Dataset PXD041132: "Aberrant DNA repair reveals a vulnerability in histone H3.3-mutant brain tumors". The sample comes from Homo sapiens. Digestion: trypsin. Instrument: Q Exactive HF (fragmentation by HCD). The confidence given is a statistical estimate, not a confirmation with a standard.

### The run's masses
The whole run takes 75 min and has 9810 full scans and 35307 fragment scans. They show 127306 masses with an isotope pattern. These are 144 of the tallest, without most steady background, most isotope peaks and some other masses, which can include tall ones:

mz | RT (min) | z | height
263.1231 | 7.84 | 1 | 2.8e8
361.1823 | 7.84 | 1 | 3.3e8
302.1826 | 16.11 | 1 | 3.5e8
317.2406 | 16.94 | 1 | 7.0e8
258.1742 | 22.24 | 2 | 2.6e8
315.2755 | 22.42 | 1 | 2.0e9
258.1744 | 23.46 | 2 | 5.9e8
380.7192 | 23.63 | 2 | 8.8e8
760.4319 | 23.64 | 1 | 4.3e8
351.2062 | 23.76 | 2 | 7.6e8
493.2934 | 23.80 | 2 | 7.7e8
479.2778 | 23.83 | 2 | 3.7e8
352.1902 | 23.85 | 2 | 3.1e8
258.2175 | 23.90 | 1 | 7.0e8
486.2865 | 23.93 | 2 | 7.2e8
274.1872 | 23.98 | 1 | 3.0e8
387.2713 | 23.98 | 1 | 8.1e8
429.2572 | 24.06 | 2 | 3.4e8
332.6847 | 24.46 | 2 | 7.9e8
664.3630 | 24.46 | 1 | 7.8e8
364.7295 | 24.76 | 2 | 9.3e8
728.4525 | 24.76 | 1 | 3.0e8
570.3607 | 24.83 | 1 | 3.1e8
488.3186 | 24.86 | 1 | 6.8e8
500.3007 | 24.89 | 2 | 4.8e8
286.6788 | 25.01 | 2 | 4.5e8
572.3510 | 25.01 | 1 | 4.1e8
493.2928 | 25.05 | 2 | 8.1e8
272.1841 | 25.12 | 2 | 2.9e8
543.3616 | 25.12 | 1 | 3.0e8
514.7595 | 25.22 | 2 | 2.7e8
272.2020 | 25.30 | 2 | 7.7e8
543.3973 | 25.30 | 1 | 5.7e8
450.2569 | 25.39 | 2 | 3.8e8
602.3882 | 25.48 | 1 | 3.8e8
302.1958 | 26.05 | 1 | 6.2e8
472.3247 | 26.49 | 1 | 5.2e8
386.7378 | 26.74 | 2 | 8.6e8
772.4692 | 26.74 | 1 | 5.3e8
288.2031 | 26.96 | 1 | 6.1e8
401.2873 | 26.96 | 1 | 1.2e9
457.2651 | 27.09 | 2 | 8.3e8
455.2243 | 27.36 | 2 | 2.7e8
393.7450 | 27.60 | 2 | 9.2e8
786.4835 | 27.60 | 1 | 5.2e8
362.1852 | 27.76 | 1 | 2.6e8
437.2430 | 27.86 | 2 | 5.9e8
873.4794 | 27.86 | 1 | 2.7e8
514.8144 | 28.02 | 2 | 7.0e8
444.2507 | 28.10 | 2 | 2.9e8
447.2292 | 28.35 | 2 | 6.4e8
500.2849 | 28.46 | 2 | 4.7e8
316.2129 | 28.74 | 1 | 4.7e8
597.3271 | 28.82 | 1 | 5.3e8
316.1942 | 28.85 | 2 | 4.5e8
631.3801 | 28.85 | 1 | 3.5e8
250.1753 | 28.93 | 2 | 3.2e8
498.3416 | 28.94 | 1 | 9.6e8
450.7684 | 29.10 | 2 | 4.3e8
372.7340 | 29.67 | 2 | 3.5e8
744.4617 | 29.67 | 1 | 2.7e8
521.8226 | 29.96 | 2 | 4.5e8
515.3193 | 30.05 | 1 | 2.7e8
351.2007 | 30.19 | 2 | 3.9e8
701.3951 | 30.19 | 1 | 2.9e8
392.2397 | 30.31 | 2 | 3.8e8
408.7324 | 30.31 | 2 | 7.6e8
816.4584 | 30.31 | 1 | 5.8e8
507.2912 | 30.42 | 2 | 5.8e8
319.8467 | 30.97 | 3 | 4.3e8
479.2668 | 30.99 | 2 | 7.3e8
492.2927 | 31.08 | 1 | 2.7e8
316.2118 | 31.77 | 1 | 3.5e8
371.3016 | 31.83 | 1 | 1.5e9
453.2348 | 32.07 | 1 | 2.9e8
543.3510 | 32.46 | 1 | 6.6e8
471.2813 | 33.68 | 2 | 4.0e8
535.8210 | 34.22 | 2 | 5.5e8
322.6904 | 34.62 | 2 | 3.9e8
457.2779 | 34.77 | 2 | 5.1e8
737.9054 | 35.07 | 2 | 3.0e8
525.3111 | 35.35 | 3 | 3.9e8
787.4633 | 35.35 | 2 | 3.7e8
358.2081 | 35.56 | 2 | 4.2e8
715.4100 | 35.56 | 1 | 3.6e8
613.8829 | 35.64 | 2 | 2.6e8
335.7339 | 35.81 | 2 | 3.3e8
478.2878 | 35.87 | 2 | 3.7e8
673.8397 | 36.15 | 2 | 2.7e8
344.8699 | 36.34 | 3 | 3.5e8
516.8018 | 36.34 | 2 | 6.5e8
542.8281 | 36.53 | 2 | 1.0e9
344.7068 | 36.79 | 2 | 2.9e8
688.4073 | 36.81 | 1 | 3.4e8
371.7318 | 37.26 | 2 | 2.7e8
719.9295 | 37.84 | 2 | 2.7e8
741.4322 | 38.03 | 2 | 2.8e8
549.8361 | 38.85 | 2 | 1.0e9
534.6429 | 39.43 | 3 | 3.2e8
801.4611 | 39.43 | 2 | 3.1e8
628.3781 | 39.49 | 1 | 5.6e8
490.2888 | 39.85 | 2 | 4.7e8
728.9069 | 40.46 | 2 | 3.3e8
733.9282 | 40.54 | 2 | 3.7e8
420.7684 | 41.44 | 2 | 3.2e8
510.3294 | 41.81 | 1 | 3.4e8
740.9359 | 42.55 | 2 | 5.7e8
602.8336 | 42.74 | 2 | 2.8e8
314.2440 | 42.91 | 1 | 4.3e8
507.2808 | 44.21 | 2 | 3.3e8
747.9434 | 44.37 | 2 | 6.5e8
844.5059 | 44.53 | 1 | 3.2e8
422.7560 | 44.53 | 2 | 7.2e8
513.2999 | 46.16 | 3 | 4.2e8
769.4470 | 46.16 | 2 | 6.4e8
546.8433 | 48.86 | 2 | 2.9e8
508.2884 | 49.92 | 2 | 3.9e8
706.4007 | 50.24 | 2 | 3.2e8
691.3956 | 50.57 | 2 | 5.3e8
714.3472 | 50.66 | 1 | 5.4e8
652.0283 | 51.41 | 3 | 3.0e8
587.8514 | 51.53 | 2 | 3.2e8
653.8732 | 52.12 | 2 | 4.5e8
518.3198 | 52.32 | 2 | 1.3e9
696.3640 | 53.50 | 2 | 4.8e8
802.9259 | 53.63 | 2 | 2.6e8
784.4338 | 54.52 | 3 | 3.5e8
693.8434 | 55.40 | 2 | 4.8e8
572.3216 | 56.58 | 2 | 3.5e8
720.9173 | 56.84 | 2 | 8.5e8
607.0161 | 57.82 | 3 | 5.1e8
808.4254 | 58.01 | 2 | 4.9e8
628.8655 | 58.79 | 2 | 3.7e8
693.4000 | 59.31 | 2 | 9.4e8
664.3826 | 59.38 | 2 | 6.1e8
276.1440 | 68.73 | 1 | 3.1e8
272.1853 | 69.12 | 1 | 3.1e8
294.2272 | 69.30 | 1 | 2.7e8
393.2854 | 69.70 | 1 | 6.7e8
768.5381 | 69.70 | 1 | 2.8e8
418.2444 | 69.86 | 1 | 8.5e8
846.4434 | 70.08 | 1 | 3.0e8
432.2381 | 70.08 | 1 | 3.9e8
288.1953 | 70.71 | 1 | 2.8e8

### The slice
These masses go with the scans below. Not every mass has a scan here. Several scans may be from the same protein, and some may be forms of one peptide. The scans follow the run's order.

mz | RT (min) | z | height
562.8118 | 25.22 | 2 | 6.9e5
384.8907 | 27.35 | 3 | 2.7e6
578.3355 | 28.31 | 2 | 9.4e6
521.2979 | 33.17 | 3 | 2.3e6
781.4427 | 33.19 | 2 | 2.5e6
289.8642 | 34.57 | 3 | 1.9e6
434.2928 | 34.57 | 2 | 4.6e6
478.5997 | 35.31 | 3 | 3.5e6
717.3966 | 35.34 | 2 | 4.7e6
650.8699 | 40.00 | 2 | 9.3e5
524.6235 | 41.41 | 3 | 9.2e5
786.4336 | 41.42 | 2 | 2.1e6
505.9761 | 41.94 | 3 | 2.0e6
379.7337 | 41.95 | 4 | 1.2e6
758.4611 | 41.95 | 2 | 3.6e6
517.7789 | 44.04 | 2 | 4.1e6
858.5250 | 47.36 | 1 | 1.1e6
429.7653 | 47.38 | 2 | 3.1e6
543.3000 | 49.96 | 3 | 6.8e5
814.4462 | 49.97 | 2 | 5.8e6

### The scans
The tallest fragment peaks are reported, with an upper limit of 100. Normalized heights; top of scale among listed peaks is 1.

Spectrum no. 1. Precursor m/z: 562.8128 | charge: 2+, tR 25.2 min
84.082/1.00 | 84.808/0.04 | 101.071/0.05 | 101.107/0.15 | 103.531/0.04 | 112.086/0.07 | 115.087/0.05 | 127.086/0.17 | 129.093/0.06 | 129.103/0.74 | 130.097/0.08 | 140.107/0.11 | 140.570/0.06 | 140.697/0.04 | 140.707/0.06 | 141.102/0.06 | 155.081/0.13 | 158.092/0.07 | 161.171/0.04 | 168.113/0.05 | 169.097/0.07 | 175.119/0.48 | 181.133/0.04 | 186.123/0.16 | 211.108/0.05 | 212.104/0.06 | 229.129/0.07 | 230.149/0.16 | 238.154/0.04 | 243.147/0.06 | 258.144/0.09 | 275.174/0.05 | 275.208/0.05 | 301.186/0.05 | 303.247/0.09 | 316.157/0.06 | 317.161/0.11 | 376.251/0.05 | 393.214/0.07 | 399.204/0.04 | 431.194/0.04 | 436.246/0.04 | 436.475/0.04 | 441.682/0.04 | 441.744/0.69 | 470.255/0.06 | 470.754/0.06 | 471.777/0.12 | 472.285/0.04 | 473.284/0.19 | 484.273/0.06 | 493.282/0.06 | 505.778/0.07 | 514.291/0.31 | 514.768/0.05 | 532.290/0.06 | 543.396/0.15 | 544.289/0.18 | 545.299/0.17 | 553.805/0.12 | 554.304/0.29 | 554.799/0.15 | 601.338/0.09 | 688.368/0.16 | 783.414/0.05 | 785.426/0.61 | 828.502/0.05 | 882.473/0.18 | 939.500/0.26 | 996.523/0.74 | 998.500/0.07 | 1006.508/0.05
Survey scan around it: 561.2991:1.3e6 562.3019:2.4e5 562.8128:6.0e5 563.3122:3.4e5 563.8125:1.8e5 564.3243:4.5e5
Identified fragments: 84.08 Imm-K-NH3, 101.07 Imm-Q, 101.11 a1, 112.09 Imm-R-NH3, 127.09 int(GP-CO), 155.08 int(GP), 158.09 y1-NH3, 168.11 b2-H2O, 169.10 b2-NH3, 175.12 y1, 186.12 b2, 212.10 int(GGP), 243.15 b3, 393.21 y7 2+, 441.74 y8 2+, 470.26 y9 2+, 470.75 y9 2+ isotope, 473.28 y4, 553.81 precursor-H2O 2+, 554.30 precursor-NH3 2+, 601.34 y5, 688.37 y6, 785.43 y7, 882.47 y8, 939.50 y9, 996.52 y10
Suggested sequence: KGGPPSQGGK(prop)R
Reliability: fairly confident
Alternative assignments: -
Protein: Ribosome biogenesis regulatory protein homolog (RRS1, Q15050)

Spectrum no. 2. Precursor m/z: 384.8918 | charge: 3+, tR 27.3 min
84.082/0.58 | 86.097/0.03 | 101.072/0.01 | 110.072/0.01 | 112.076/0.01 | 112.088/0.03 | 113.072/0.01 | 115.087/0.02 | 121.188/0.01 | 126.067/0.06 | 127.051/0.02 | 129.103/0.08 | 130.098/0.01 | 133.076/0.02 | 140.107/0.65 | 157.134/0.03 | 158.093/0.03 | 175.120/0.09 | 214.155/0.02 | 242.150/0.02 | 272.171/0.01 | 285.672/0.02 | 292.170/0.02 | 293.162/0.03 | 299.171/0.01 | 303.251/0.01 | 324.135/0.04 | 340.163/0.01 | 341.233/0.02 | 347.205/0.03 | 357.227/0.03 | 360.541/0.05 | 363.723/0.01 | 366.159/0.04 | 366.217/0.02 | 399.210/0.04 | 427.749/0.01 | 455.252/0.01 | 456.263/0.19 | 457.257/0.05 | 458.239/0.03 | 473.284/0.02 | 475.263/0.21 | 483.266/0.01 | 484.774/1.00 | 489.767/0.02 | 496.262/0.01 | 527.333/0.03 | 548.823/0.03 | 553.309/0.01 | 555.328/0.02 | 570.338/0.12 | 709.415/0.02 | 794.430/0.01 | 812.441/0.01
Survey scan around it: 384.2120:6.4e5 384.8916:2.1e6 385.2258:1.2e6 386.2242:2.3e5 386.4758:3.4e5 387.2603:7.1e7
Identified fragments: 101.07 Imm-Q, 112.09 Imm-R-NH3, 157.13 a1, 158.09 y1-NH3, 175.12 y1, 214.16 a2, 242.15 b2, 285.67 y5 2+, 292.17 b5 2+, 299.17 b3, 341.23 y2-H2O, 363.72 y6 2+, 399.21 int(GGQR), 427.75 y7 2+, 456.26 y8 2+, 473.28 y4, 484.77 y9 2+, 553.31 y5-NH3, 570.34 y5, 709.42 y6-NH3, 794.43 b8
Suggested sequence: K(prop)GGQRPGGK(prop)R
Reliability: leaning
Alternative assignments: (prop)-KGGQRPGGK(prop)R (doubtful)
Protein: Ribosome biogenesis regulatory protein homolog (RRS1, Q15050)

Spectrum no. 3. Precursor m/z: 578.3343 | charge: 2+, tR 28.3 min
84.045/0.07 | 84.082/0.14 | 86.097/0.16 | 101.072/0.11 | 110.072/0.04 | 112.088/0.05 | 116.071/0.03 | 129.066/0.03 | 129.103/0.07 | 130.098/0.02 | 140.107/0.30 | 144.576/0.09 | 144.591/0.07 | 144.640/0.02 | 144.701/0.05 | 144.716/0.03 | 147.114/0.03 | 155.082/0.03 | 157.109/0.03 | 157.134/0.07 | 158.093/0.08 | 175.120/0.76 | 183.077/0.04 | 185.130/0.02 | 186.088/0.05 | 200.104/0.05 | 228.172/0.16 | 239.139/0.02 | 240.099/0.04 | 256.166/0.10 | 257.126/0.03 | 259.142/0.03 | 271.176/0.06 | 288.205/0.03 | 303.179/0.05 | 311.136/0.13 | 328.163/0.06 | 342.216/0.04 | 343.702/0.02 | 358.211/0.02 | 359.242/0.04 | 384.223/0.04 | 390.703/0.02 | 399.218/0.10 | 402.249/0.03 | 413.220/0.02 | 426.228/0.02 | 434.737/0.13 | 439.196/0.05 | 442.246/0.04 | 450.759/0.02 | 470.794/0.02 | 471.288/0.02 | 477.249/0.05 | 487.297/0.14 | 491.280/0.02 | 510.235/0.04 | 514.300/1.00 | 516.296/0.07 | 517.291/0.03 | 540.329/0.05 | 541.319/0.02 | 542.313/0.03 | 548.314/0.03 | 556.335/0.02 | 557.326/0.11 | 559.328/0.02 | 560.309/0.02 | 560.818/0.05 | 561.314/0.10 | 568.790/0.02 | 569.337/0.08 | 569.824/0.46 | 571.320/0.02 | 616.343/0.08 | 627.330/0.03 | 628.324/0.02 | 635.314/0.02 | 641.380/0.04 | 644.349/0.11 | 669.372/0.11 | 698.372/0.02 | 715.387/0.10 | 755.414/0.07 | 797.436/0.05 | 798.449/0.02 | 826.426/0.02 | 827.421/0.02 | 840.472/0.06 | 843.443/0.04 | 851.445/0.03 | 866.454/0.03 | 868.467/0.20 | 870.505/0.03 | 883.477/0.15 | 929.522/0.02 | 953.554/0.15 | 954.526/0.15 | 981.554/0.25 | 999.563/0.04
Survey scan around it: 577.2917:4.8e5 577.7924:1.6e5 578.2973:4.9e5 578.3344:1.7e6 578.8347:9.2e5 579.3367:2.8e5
Identified fragments: 84.05 Imm-E-H2O, 86.10 Imm-L/I, 101.07 Imm-Q, 112.09 Imm-R-NH3, 157.11 y1-H2O, 157.13 a1, 158.09 y1-NH3, 175.12 y1, 185.13 int(AI), 200.10 int(AQ), 228.17 a2, 239.14 b2-NH3, 256.17 b2, 271.18 y2-NH3, 288.21 y2, 342.22 y3-NH3, 359.24 y3, 384.22 b3, 390.70 b6-NH3 2+, 399.22 b6 2+, 426.23 b7-NH3 2+, 434.74 b7 2+, 442.25 y7-NH3 2+, 450.76 y7 2+, 487.30 y4, 491.28 b8 2+, 540.33 b4, 569.34 precursor-H2O 2+, 569.82 precursor-NH3 2+, 616.34 y5, 641.38 a5, 669.37 b5, 755.41 y6-NH3, 797.44 b6, 840.47 a7, 851.45 b7-NH3, 868.47 b7, 883.48 y7-NH3, 953.55 a8, 954.53 y8-NH3, 981.55 b8
Suggested sequence: K(prop)AQREQAIR
Reliability: leaning
Alternative assignments: (prop)-KAQREQAIR (doubtful)
Protein: Large ribosomal subunit protein eL24 (RPL24, P83731)

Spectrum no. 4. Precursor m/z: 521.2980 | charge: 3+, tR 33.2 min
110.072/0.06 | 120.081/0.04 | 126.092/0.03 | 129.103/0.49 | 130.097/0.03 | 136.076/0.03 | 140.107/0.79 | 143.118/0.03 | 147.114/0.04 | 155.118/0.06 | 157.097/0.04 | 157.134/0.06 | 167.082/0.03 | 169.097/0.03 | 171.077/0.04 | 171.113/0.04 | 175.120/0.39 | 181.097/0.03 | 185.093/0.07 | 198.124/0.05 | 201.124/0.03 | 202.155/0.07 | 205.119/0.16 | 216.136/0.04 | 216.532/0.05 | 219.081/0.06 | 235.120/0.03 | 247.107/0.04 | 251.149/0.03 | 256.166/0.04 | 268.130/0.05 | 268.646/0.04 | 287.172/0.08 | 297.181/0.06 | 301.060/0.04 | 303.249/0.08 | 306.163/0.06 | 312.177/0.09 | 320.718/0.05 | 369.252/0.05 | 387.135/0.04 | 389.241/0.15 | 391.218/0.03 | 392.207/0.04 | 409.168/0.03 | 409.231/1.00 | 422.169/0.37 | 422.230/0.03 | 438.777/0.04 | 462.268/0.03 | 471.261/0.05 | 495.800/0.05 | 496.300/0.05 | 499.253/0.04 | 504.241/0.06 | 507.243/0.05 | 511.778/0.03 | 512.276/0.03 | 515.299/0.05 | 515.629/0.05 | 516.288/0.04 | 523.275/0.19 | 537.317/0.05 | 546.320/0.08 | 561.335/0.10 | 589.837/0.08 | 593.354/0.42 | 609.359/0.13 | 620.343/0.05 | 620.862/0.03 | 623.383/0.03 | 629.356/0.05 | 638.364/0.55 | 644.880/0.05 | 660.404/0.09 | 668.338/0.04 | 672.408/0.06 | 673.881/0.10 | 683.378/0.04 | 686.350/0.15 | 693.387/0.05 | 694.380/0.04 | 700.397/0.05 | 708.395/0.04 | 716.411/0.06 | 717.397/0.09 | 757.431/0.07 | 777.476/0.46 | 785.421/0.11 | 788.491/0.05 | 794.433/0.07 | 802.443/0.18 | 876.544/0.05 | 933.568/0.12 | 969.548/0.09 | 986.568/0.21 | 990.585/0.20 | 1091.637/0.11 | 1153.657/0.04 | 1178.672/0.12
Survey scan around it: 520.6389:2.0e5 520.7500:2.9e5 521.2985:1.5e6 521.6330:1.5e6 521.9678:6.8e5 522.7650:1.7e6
Identified fragments: 110.07 Imm-H, 129.10 int(GV-CO), 157.10 int(GV), 167.08 int(PS-H2O), 169.10 int(AP), 175.12 y1, 185.09 int(PS), 198.12 b2-H2O, 205.12 y3 2+, 216.14 b2, 235.12 int(PH), 287.17 b3, 297.18 y4 2+, 306.16 b7-H2O 2+, 312.18 y2, 369.25 int(K(prop)K(prop)), 389.24 y5 2+, 391.22 y3-H2O, 392.21 y3-NH3, 409.23 y3, 438.78 y6 2+, 471.26 b5, 495.80 y8 2+, 496.30 y8 2+ isotope, 499.25 int(PSTGGV), 515.30 precursor-H2O 3+, 515.63 precursor-NH3 3+, 537.32 y9-H2O 2+, 546.32 y9 2+, 589.84 y10 2+, 593.35 y4, 629.36 y11-H2O 2+, 638.36 y11 2+, 668.34 b8-H2O, 673.88 y12 2+, 686.35 b8, 708.40 y13-H2O 2+, 717.40 y13 2+, 777.48 y5, 785.42 b9, 876.54 y6, 933.57 y7, 969.55 b10, 990.59 y8, 1091.64 y9, 1153.66 b11, 1178.67 y10
Suggested sequence: KSAPSTGGVK(prop)K(prop)PHR
Reliability: fairly confident
Alternative assignments: -
Protein: Histone H3.3 (H3-3A, P84243)

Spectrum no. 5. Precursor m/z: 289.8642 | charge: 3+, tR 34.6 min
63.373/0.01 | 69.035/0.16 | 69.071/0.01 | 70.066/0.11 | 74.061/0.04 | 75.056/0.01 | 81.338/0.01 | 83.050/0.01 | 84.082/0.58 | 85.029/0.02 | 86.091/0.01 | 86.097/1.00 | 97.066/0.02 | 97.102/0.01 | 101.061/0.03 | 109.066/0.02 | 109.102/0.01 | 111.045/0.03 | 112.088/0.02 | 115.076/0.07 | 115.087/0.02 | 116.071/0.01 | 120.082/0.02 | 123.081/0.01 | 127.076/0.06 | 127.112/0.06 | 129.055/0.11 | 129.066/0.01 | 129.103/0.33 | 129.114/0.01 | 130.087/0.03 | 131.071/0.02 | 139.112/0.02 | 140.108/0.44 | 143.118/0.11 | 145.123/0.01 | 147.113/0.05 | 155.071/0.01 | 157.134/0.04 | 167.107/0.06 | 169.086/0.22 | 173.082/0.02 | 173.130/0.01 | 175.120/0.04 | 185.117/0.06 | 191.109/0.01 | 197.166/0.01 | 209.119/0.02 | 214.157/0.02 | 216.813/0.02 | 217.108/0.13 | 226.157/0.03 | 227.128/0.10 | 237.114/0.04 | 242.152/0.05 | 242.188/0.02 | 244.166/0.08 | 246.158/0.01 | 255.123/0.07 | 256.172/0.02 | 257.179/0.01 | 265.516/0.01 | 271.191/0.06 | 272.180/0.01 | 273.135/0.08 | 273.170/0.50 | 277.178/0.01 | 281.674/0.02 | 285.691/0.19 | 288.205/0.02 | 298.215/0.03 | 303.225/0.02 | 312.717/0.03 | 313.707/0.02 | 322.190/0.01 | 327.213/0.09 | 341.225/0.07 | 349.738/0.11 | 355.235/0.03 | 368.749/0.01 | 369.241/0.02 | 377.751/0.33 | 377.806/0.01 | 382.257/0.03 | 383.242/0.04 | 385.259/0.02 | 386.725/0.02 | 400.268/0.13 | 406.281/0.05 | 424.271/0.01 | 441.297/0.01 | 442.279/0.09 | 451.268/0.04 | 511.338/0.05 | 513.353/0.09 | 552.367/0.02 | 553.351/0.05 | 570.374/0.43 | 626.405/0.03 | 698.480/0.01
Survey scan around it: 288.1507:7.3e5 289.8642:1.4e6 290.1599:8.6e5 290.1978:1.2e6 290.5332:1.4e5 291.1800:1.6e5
Identified fragments: 70.07 Imm-P, 74.06 y1 2+, 84.08 Imm-K-NH3, 86.10 Imm-L/I, 112.09 Imm-R-NH3, 129.10 y1-H2O, 129.11 Imm-R, 130.09 y1-NH3, 147.11 y1, 226.16 y2-H2O, 244.17 y2, 257.18 y4 2+, 277.18 y5-NH3 2+, 285.69 y5 2+, 298.22 b2, 312.72 b5 2+, 327.21 int(GIR), 355.24 b3, 369.24 y6-NH3 2+, 377.75 y6 2+, 382.26 y3-H2O, 383.24 y3-NH3, 400.27 y3, 424.27 int(GIRP), 511.34 int(K(prop)GIR), 513.35 y4, 553.35 y5-NH3, 570.37 y5
Suggested sequence: LK(prop)GIRPK
Reliability: fairly confident
Alternative assignments: -
Protein: Ribosome biogenesis regulatory protein homolog (RRS1, Q15050)

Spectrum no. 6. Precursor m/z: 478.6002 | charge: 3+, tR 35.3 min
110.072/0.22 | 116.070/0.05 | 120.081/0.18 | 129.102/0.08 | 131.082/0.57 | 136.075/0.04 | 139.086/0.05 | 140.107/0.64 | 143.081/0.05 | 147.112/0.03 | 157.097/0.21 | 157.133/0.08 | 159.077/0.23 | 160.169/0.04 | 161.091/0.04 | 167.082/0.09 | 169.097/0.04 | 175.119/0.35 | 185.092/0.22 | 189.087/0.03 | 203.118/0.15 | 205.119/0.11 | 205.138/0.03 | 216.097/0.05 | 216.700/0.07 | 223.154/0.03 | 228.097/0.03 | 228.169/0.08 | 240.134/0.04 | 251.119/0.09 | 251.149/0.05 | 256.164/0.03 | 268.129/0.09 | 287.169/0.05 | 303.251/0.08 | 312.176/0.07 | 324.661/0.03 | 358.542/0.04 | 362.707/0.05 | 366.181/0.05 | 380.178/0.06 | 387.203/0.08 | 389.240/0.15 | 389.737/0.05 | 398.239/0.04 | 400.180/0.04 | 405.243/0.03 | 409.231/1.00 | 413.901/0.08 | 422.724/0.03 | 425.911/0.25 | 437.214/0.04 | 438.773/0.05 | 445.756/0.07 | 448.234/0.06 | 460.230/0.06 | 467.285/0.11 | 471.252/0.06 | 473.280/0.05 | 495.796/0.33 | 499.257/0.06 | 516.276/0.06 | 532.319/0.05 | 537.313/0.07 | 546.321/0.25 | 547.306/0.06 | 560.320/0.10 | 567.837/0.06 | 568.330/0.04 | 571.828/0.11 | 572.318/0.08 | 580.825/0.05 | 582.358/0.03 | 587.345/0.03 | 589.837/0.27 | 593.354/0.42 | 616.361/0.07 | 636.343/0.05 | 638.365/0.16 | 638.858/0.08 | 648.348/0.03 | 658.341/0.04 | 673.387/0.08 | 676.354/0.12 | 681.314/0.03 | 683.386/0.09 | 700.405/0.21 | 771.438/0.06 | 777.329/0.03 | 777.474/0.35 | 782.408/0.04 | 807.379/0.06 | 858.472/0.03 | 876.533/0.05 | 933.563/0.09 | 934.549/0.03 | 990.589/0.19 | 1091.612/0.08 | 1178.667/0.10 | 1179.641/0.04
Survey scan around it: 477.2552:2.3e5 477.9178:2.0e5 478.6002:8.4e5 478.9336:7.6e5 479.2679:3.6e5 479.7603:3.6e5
Against scan 4, this peptide measures about 128.09 Da lighter. Shared peaks include that scan's y6 2+, y7, y8, y8 2+, y9 2+, y10, y10 2+ and y11 2+. Shifted by that mass: that scan's b3 to 159.08 (b2 here).
Identified fragments: 110.07 Imm-H, 129.10 int(GV-CO), 131.08 a2, 157.10 int(GV), 159.08 b2, 161.09 int(ST-CO), 167.08 int(PS-H2O), 169.10 int(AP), 175.12 y1, 185.09 int(PS), 189.09 int(ST), 205.12 y3 2+, 216.10 int(TGG), 312.18 y2, 389.24 y5 2+, 398.24 int(GGVK(prop)), 400.18 int(PSTGG), 409.23 y3, 425.91 y11 3+, 438.77 y6 2+, 467.29 y7 2+, 495.80 y8 2+, 537.31 y9-H2O 2+, 546.32 y9 2+, 589.84 y10 2+, 593.35 y4, 638.37 y11 2+, 777.47 y5, 933.56 y7, 990.59 y8, 1178.67 y10
Suggested sequence: SAPSTGGVK(prop)K(prop)PHR
Reliability: fairly confident
Alternative assignments: -
Protein: Histone H3.3 (H3-3A, P84243)

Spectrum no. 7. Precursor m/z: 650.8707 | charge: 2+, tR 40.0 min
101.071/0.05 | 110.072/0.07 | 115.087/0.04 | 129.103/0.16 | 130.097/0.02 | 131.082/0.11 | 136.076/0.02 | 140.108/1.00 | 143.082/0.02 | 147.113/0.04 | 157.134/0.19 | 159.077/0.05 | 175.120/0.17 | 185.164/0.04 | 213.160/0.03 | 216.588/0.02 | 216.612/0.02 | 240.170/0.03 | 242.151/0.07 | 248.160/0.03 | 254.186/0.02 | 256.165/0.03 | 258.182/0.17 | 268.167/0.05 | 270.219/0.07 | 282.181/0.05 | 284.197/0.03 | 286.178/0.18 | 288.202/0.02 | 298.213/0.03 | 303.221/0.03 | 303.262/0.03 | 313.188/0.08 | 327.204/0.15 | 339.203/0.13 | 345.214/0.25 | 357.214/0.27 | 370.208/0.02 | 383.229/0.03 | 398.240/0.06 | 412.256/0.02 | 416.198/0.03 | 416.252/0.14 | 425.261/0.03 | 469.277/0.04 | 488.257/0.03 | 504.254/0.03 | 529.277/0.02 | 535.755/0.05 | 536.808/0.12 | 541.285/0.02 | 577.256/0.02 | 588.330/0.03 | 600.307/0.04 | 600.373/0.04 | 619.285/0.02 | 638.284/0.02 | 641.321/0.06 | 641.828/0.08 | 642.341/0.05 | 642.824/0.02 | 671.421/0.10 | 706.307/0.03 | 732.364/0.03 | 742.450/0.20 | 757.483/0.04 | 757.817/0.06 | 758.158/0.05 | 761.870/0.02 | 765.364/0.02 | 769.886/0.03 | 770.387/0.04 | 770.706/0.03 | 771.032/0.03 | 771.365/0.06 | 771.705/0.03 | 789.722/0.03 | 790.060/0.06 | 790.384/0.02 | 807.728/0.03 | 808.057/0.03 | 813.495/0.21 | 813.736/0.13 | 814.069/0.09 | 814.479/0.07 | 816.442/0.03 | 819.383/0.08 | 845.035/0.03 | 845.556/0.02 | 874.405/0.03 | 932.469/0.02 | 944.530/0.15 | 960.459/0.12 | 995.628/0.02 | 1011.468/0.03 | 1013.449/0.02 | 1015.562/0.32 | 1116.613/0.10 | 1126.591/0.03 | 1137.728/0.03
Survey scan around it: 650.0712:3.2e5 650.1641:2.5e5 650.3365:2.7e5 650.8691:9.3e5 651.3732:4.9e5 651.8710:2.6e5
Identified fragments: 129.10 y1-H2O, 147.11 y1, 157.13 a1, 248.16 y2, 258.18 a2, 268.17 b2-H2O, 286.18 b2, 327.20 y3-H2O, 339.20 b3-H2O, 345.21 y3, 357.21 b3, 398.24 y4-H2O, 416.25 y4, 488.26 b4, 541.29 b5-H2O, 600.37 y5, 671.42 y6, 742.45 y7, 813.50 y8, 944.53 y9, 1015.56 y10, 1116.61 y11
Suggested sequence: K(prop)TAMAAAK(prop)APTK
Reliability: fairly confident
Alternative assignments: -
Protein: Large ribosomal subunit protein eL24 (RPL24, P83731)

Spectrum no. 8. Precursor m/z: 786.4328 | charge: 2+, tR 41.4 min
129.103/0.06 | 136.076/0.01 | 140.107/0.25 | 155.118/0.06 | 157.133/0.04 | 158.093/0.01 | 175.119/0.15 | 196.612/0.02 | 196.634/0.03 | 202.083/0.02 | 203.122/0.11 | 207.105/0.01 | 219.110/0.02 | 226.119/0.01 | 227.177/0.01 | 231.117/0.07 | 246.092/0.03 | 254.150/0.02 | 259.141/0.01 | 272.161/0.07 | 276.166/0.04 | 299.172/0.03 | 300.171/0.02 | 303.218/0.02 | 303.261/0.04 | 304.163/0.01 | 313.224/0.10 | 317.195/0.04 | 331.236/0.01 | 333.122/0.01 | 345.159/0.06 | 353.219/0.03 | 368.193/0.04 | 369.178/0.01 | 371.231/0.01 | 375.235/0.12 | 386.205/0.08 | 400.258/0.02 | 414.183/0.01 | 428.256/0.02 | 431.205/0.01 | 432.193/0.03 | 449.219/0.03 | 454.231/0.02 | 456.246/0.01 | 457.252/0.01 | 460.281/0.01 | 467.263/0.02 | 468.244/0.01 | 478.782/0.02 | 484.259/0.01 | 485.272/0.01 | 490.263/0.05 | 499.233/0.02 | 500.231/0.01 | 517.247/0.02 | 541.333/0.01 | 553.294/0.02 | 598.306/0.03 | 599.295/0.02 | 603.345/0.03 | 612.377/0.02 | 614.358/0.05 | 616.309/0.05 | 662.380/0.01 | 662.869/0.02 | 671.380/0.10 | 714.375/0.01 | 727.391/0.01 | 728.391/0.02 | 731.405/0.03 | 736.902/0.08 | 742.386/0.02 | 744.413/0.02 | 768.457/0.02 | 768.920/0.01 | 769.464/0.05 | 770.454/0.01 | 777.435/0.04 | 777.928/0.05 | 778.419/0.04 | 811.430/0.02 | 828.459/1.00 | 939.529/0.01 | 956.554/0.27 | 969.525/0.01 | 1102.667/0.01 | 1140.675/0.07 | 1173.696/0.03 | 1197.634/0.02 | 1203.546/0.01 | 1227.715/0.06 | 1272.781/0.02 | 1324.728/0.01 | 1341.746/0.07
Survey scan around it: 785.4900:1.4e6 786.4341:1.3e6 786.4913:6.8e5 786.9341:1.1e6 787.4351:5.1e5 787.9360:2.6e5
Identified fragments: 158.09 y1-NH3, 175.12 y1, 202.08 int(NS), 203.12 a2, 226.12 int(PQ), 231.12 b2, 246.09 int(MN), 254.15 int(SK(prop)-H2O), 259.14 y2-NH3, 272.16 int(SK(prop)), 276.17 y2, 313.22 int(K(prop)K), 333.12 int(MNS), 345.16 b3, 368.19 int(NSK(prop)-H2O), 375.24 y3, 386.21 int(NSK(prop)), 400.26 int(SK(prop)K), 414.18 b4-H2O, 432.19 b4, 454.23 int(PQLD), 456.25 int(QLDV), 478.78 y8 2+, 485.27 b8 2+, 490.26 y4, 517.25 int(MNSK(prop)), 598.31 b5-H2O, 599.30 b5-NH3, 603.35 y5, 614.36 y10 2+, 616.31 b5, 662.38 y11-H2O 2+, 662.87 y11-NH3 2+, 671.38 y11 2+, 714.38 y6-NH3, 727.39 b6-NH3, 728.39 y12-NH3 2+, 731.41 y6, 736.90 y12 2+, 744.41 b6, 777.44 precursor-H2O 2+, 777.93 precursor-NH3 2+, 811.43 y7-NH3, 828.46 y7, 939.53 y8-NH3, 956.55 y8, 969.53 b8, 1140.68 y9, 1197.63 b10, 1227.72 y10, 1324.73 y11-NH3, 1341.75 y11
Suggested sequence: VMNSK(prop)KPQLDVTR
Reliability: fairly confident
Alternative assignments: -
Protein: Ribosome biogenesis regulatory protein homolog (RRS1, Q15050)

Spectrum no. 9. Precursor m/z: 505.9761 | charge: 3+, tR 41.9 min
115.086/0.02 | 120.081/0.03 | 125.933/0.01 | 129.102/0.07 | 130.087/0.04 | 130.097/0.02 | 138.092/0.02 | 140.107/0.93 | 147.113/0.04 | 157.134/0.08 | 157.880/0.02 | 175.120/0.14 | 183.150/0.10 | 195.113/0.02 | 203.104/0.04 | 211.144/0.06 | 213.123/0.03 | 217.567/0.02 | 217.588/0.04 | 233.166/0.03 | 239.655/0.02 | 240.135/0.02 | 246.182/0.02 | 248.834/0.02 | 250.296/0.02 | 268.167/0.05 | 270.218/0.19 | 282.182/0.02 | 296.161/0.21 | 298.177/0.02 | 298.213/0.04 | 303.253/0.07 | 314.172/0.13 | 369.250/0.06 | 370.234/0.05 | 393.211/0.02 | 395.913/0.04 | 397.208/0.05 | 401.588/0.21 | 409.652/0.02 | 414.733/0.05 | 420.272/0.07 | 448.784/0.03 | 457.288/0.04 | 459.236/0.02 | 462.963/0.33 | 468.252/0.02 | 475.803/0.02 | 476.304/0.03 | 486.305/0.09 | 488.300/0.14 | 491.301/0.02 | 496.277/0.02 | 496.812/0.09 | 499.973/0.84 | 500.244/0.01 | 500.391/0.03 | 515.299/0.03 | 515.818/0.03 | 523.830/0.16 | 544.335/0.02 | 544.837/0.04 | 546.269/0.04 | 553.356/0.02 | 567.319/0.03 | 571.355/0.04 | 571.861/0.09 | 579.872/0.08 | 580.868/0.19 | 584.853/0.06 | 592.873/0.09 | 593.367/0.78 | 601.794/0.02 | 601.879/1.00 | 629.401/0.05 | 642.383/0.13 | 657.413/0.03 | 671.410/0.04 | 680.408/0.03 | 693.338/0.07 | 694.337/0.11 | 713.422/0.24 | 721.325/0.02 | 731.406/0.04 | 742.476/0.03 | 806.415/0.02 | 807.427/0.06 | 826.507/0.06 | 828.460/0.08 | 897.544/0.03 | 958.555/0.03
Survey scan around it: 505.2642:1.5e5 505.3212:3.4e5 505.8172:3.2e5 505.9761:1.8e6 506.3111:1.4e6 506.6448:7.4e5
Identified fragments: 175.12 y1, 183.15 int(PL-CO), 211.14 int(PL), 282.18 int(K(prop)P), 296.16 b2-H2O, 314.17 b2, 370.23 y6 2+, 393.21 b3-H2O, 401.59 y10 3+, 462.96 y11 3+, 486.31 y4, 488.30 y8-NH3 2+, 496.81 y8 2+, 499.97 precursor-H2O 3+, 515.82 b8 2+, 544.84 y9-NH3 2+, 553.36 y9 2+, 592.87 y10-H2O 2+, 593.37 y10-NH3 2+, 601.88 y10 2+, 671.41 b11 2+
Suggested sequence: EK(prop)PLPRPRPLTR
Reliability: fairly confident
Alternative assignments: -
Protein: Ribosome biogenesis regulatory protein homolog (RRS1, Q15050)

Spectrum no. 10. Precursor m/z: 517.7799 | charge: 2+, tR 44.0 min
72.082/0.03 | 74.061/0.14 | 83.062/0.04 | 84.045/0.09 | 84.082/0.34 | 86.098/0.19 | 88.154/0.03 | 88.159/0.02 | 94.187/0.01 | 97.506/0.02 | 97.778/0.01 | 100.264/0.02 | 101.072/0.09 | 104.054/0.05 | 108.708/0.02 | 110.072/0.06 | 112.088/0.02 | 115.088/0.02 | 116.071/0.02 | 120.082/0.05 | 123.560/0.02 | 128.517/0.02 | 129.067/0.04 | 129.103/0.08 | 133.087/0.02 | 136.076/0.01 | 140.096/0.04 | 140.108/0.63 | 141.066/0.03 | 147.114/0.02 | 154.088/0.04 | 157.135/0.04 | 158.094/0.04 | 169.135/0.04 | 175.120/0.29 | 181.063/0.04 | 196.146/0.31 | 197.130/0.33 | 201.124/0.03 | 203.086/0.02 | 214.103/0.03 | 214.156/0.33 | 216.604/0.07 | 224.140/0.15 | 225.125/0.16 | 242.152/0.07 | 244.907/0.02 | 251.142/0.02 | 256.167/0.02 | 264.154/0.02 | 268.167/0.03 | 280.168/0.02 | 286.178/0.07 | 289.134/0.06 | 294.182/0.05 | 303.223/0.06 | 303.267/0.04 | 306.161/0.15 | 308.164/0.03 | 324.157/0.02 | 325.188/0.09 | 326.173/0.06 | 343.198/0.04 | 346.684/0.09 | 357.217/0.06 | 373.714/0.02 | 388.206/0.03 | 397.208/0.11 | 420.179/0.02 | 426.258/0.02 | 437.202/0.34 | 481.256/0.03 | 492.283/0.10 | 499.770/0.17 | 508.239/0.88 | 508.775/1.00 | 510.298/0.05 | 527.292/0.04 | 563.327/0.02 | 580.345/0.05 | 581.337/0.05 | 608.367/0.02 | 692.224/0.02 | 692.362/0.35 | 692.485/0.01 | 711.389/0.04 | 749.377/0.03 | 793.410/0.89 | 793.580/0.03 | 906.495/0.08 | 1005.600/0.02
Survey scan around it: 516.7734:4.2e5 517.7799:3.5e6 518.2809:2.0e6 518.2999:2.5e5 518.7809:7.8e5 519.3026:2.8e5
Identified fragments: 74.06 Imm-T, 84.05 Imm-Q-NH3, 86.10 Imm-L/I, 101.07 a1, 104.05 Imm-M, 112.09 Imm-R-NH3, 158.09 y1-NH3, 175.12 y1, 203.09 int(AM), 214.16 a2, 224.14 b2-H2O, 225.13 b2-NH3, 242.15 b2, 256.17 int(K(prop)A), 268.17 int(TK(prop)-H2O), 286.18 int(TK(prop)), 289.13 y2-NH3, 306.16 y2, 325.19 b3-H2O, 326.17 b3-NH3, 343.20 b3, 346.68 y5 2+, 357.22 int(TK(prop)A), 388.21 y6-H2O 2+, 397.21 y6 2+, 420.18 y3-NH3, 437.20 y3, 508.24 y4, 508.78 precursor-H2O 2+, 510.30 b4-NH3, 580.35 b5-H2O, 581.34 b5-NH3, 692.36 y5, 711.39 b6-H2O, 793.41 y6, 906.50 y7
Suggested sequence: QLTK(prop)AMMR
Reliability: fairly confident
Alternative assignments: -
Protein: Enoyl-CoA delta isomerase 1, mitochondrial (ECI1, P42126)

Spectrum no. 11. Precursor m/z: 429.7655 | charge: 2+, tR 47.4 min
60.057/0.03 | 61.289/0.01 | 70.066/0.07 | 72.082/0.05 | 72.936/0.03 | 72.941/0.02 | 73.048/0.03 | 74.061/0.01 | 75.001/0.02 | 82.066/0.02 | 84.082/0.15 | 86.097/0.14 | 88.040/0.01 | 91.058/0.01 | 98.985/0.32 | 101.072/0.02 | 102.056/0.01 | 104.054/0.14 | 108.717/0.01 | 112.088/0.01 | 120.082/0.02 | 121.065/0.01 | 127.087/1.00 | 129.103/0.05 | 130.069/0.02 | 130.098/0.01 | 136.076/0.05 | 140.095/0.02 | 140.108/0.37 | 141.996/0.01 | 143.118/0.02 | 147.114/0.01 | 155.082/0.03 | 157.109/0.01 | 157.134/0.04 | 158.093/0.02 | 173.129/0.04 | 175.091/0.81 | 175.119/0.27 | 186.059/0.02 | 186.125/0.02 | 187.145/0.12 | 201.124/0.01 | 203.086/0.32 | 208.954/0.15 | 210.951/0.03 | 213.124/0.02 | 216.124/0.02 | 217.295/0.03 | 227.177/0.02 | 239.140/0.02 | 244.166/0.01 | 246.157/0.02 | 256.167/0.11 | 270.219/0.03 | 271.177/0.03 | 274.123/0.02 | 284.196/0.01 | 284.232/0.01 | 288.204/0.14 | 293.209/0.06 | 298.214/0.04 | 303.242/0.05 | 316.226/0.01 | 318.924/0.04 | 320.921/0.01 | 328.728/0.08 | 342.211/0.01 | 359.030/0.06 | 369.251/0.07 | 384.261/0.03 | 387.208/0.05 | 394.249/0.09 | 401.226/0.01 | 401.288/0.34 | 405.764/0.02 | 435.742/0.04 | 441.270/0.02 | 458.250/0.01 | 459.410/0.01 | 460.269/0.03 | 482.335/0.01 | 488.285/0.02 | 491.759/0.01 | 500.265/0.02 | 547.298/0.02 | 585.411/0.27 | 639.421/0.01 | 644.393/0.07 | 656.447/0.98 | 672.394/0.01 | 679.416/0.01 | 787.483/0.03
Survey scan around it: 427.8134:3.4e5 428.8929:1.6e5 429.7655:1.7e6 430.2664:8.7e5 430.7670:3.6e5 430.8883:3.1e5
Identified fragments: 86.10 Imm-L/I, 104.05 Imm-M, 112.09 Imm-R-NH3, 157.11 y1-H2O, 158.09 y1-NH3, 175.09 a2, 175.12 y1, 203.09 b2, 227.18 int(LL), 256.17 int(AK(prop)), 270.22 int(K(prop)L-CO), 271.18 y2-NH3, 274.12 b3, 288.20 y2, 293.21 y4 2+, 298.21 int(K(prop)L), 328.73 y5 2+, 369.25 int(AK(prop)L), 384.26 y3-NH3, 387.21 int(MAK(prop)), 394.25 y6 2+, 401.29 y3, 458.25 b4, 482.34 int(AK(prop)LL), 585.41 y4, 639.42 y5-NH3, 656.45 y5, 787.48 y6
Suggested sequence: AMAK(prop)LLR
Reliability: fairly confident
Alternative assignments: -
Protein: Hypoxia up-regulated protein 1 (HYOU1, Q9Y4L1)

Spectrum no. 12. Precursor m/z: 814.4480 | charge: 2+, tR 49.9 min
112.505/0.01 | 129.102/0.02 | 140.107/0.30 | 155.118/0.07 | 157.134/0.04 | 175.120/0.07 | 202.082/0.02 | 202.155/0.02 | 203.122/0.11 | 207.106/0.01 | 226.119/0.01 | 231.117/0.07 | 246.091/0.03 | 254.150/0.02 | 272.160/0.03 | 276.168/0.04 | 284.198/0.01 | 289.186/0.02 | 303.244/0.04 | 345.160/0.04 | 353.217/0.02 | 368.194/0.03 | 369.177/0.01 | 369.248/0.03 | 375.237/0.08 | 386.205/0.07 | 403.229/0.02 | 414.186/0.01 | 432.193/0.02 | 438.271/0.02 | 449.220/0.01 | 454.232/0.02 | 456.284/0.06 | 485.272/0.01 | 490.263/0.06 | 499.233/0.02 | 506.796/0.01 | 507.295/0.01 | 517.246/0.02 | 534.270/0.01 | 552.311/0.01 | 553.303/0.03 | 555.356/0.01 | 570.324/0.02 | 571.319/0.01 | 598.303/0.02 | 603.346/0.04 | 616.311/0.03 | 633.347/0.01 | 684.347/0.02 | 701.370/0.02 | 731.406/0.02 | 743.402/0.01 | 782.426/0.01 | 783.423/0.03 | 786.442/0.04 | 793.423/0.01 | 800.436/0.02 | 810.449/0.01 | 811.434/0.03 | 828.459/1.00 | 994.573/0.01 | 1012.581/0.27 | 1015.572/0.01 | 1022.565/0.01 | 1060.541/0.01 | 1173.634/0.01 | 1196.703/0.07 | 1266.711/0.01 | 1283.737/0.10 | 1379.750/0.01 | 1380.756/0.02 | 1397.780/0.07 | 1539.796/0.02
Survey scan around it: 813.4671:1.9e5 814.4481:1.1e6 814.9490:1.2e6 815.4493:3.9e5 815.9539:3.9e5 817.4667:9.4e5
Compared with scan 8, this peptide measures about 56.03 Da heavier. Recurring here: scan 8's b5, y1, y2, y3, y4, y5, y6 and y7. Shifted by that mass, divided by the ion's charge: scan 8's b6 to 800.44, y8 to 1012.58, y8 2+ to 506.80, y9 to 1196.70, y10 to 1283.74.
Identified fragments: 175.12 y1, 202.08 int(NS), 203.12 a2, 226.12 int(PQ), 231.12 b2, 246.09 int(MN), 254.15 int(SK(prop)-H2O), 272.16 int(SK(prop)), 276.17 y2, 345.16 b3, 368.19 int(NSK(prop)-H2O), 369.25 int(K(prop)K(prop)), 375.24 y3, 386.21 int(NSK(prop)), 414.19 b4-H2O, 432.19 b4, 438.27 int(SK(prop)K(prop)-H2O), 454.23 int(PQLD), 456.28 int(SK(prop)K(prop)), 490.26 y4, 506.80 y8 2+, 507.30 y8 2+ isotope, 517.25 int(MNSK(prop)), 553.30 int(PQLDV), 570.32 int(NSK(prop)K(prop)), 598.30 b5-H2O, 603.35 y5, 616.31 b5, 731.41 y6, 782.43 b6-H2O, 800.44 b6, 810.45 y7-H2O, 811.43 y7-NH3, 828.46 y7, 994.57 y8-H2O, 1012.58 y8, 1196.70 y9, 1266.71 y10-NH3, 1283.74 y10, 1380.76 y11-NH3, 1397.78 y11
Suggested sequence: VMNSK(prop)K(prop)PQLDVTR
Reliability: fairly confident
Alternative assignments: -
Protein: Ribosome biogenesis regulatory protein homolog (RRS1, Q15050)

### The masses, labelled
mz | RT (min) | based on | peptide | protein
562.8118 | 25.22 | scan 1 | KGGPPSQGGK(prop)R | RRS1
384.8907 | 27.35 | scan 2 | K(prop)GGQRPGGK(prop)R (site uncertain) | RRS1
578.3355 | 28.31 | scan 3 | K(prop)AQREQAIR (site uncertain) | RPL24
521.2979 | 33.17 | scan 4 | KSAPSTGGVK(prop)K(prop)PHR | H3-3A
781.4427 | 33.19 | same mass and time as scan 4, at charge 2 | KSAPSTGGVK(prop)K(prop)PHR | H3-3A
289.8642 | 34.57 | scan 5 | LK(prop)GIRPK | RRS1
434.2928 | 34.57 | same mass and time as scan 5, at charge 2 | LK(prop)GIRPK | RRS1
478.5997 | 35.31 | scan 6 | SAPSTGGVK(prop)K(prop)PHR | H3-3A
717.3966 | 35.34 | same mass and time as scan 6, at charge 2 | SAPSTGGVK(prop)K(prop)PHR | H3-3A
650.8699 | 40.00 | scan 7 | K(prop)TAMAAAK(prop)APTK | RPL24
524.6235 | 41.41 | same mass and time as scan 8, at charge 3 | VMNSK(prop)KPQLDVTR | RRS1
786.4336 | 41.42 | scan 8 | VMNSK(prop)KPQLDVTR | RRS1
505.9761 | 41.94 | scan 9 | EK(prop)PLPRPRPLTR | RRS1
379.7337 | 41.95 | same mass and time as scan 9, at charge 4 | EK(prop)PLPRPRPLTR | RRS1
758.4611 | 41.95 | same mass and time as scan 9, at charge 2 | EK(prop)PLPRPRPLTR | RRS1
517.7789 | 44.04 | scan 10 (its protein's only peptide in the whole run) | QLTK(prop)AMMR | ECI1 (rests on one peptide)
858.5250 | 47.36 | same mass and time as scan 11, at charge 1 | AMAK(prop)LLR | HYOU1
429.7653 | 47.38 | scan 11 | AMAK(prop)LLR | HYOU1
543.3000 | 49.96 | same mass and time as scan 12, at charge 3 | VMNSK(prop)K(prop)PQLDVTR | RRS1
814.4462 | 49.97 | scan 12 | VMNSK(prop)K(prop)PQLDVTR | RRS1

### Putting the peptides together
- Scans 1, 2, 5, 8, 9 and 12: 5 peptides of Ribosome biogenesis regulatory protein homolog (RRS1, Q15050). These scans cover residues 102-113, 120-126, 274-286, 324-334 and 354-363 of its 365 residues.
- Scans 3 and 7: 2 peptides of Large ribosomal subunit protein eL24 (RPL24, P83731). These scans cover residues 102-110 and 124-135 of its 157 residues.
- Scans 4 and 6: 2 peptides of Histone H3.3 (H3-3A, P84243). These scans cover residues 28-41 of its 136 residues.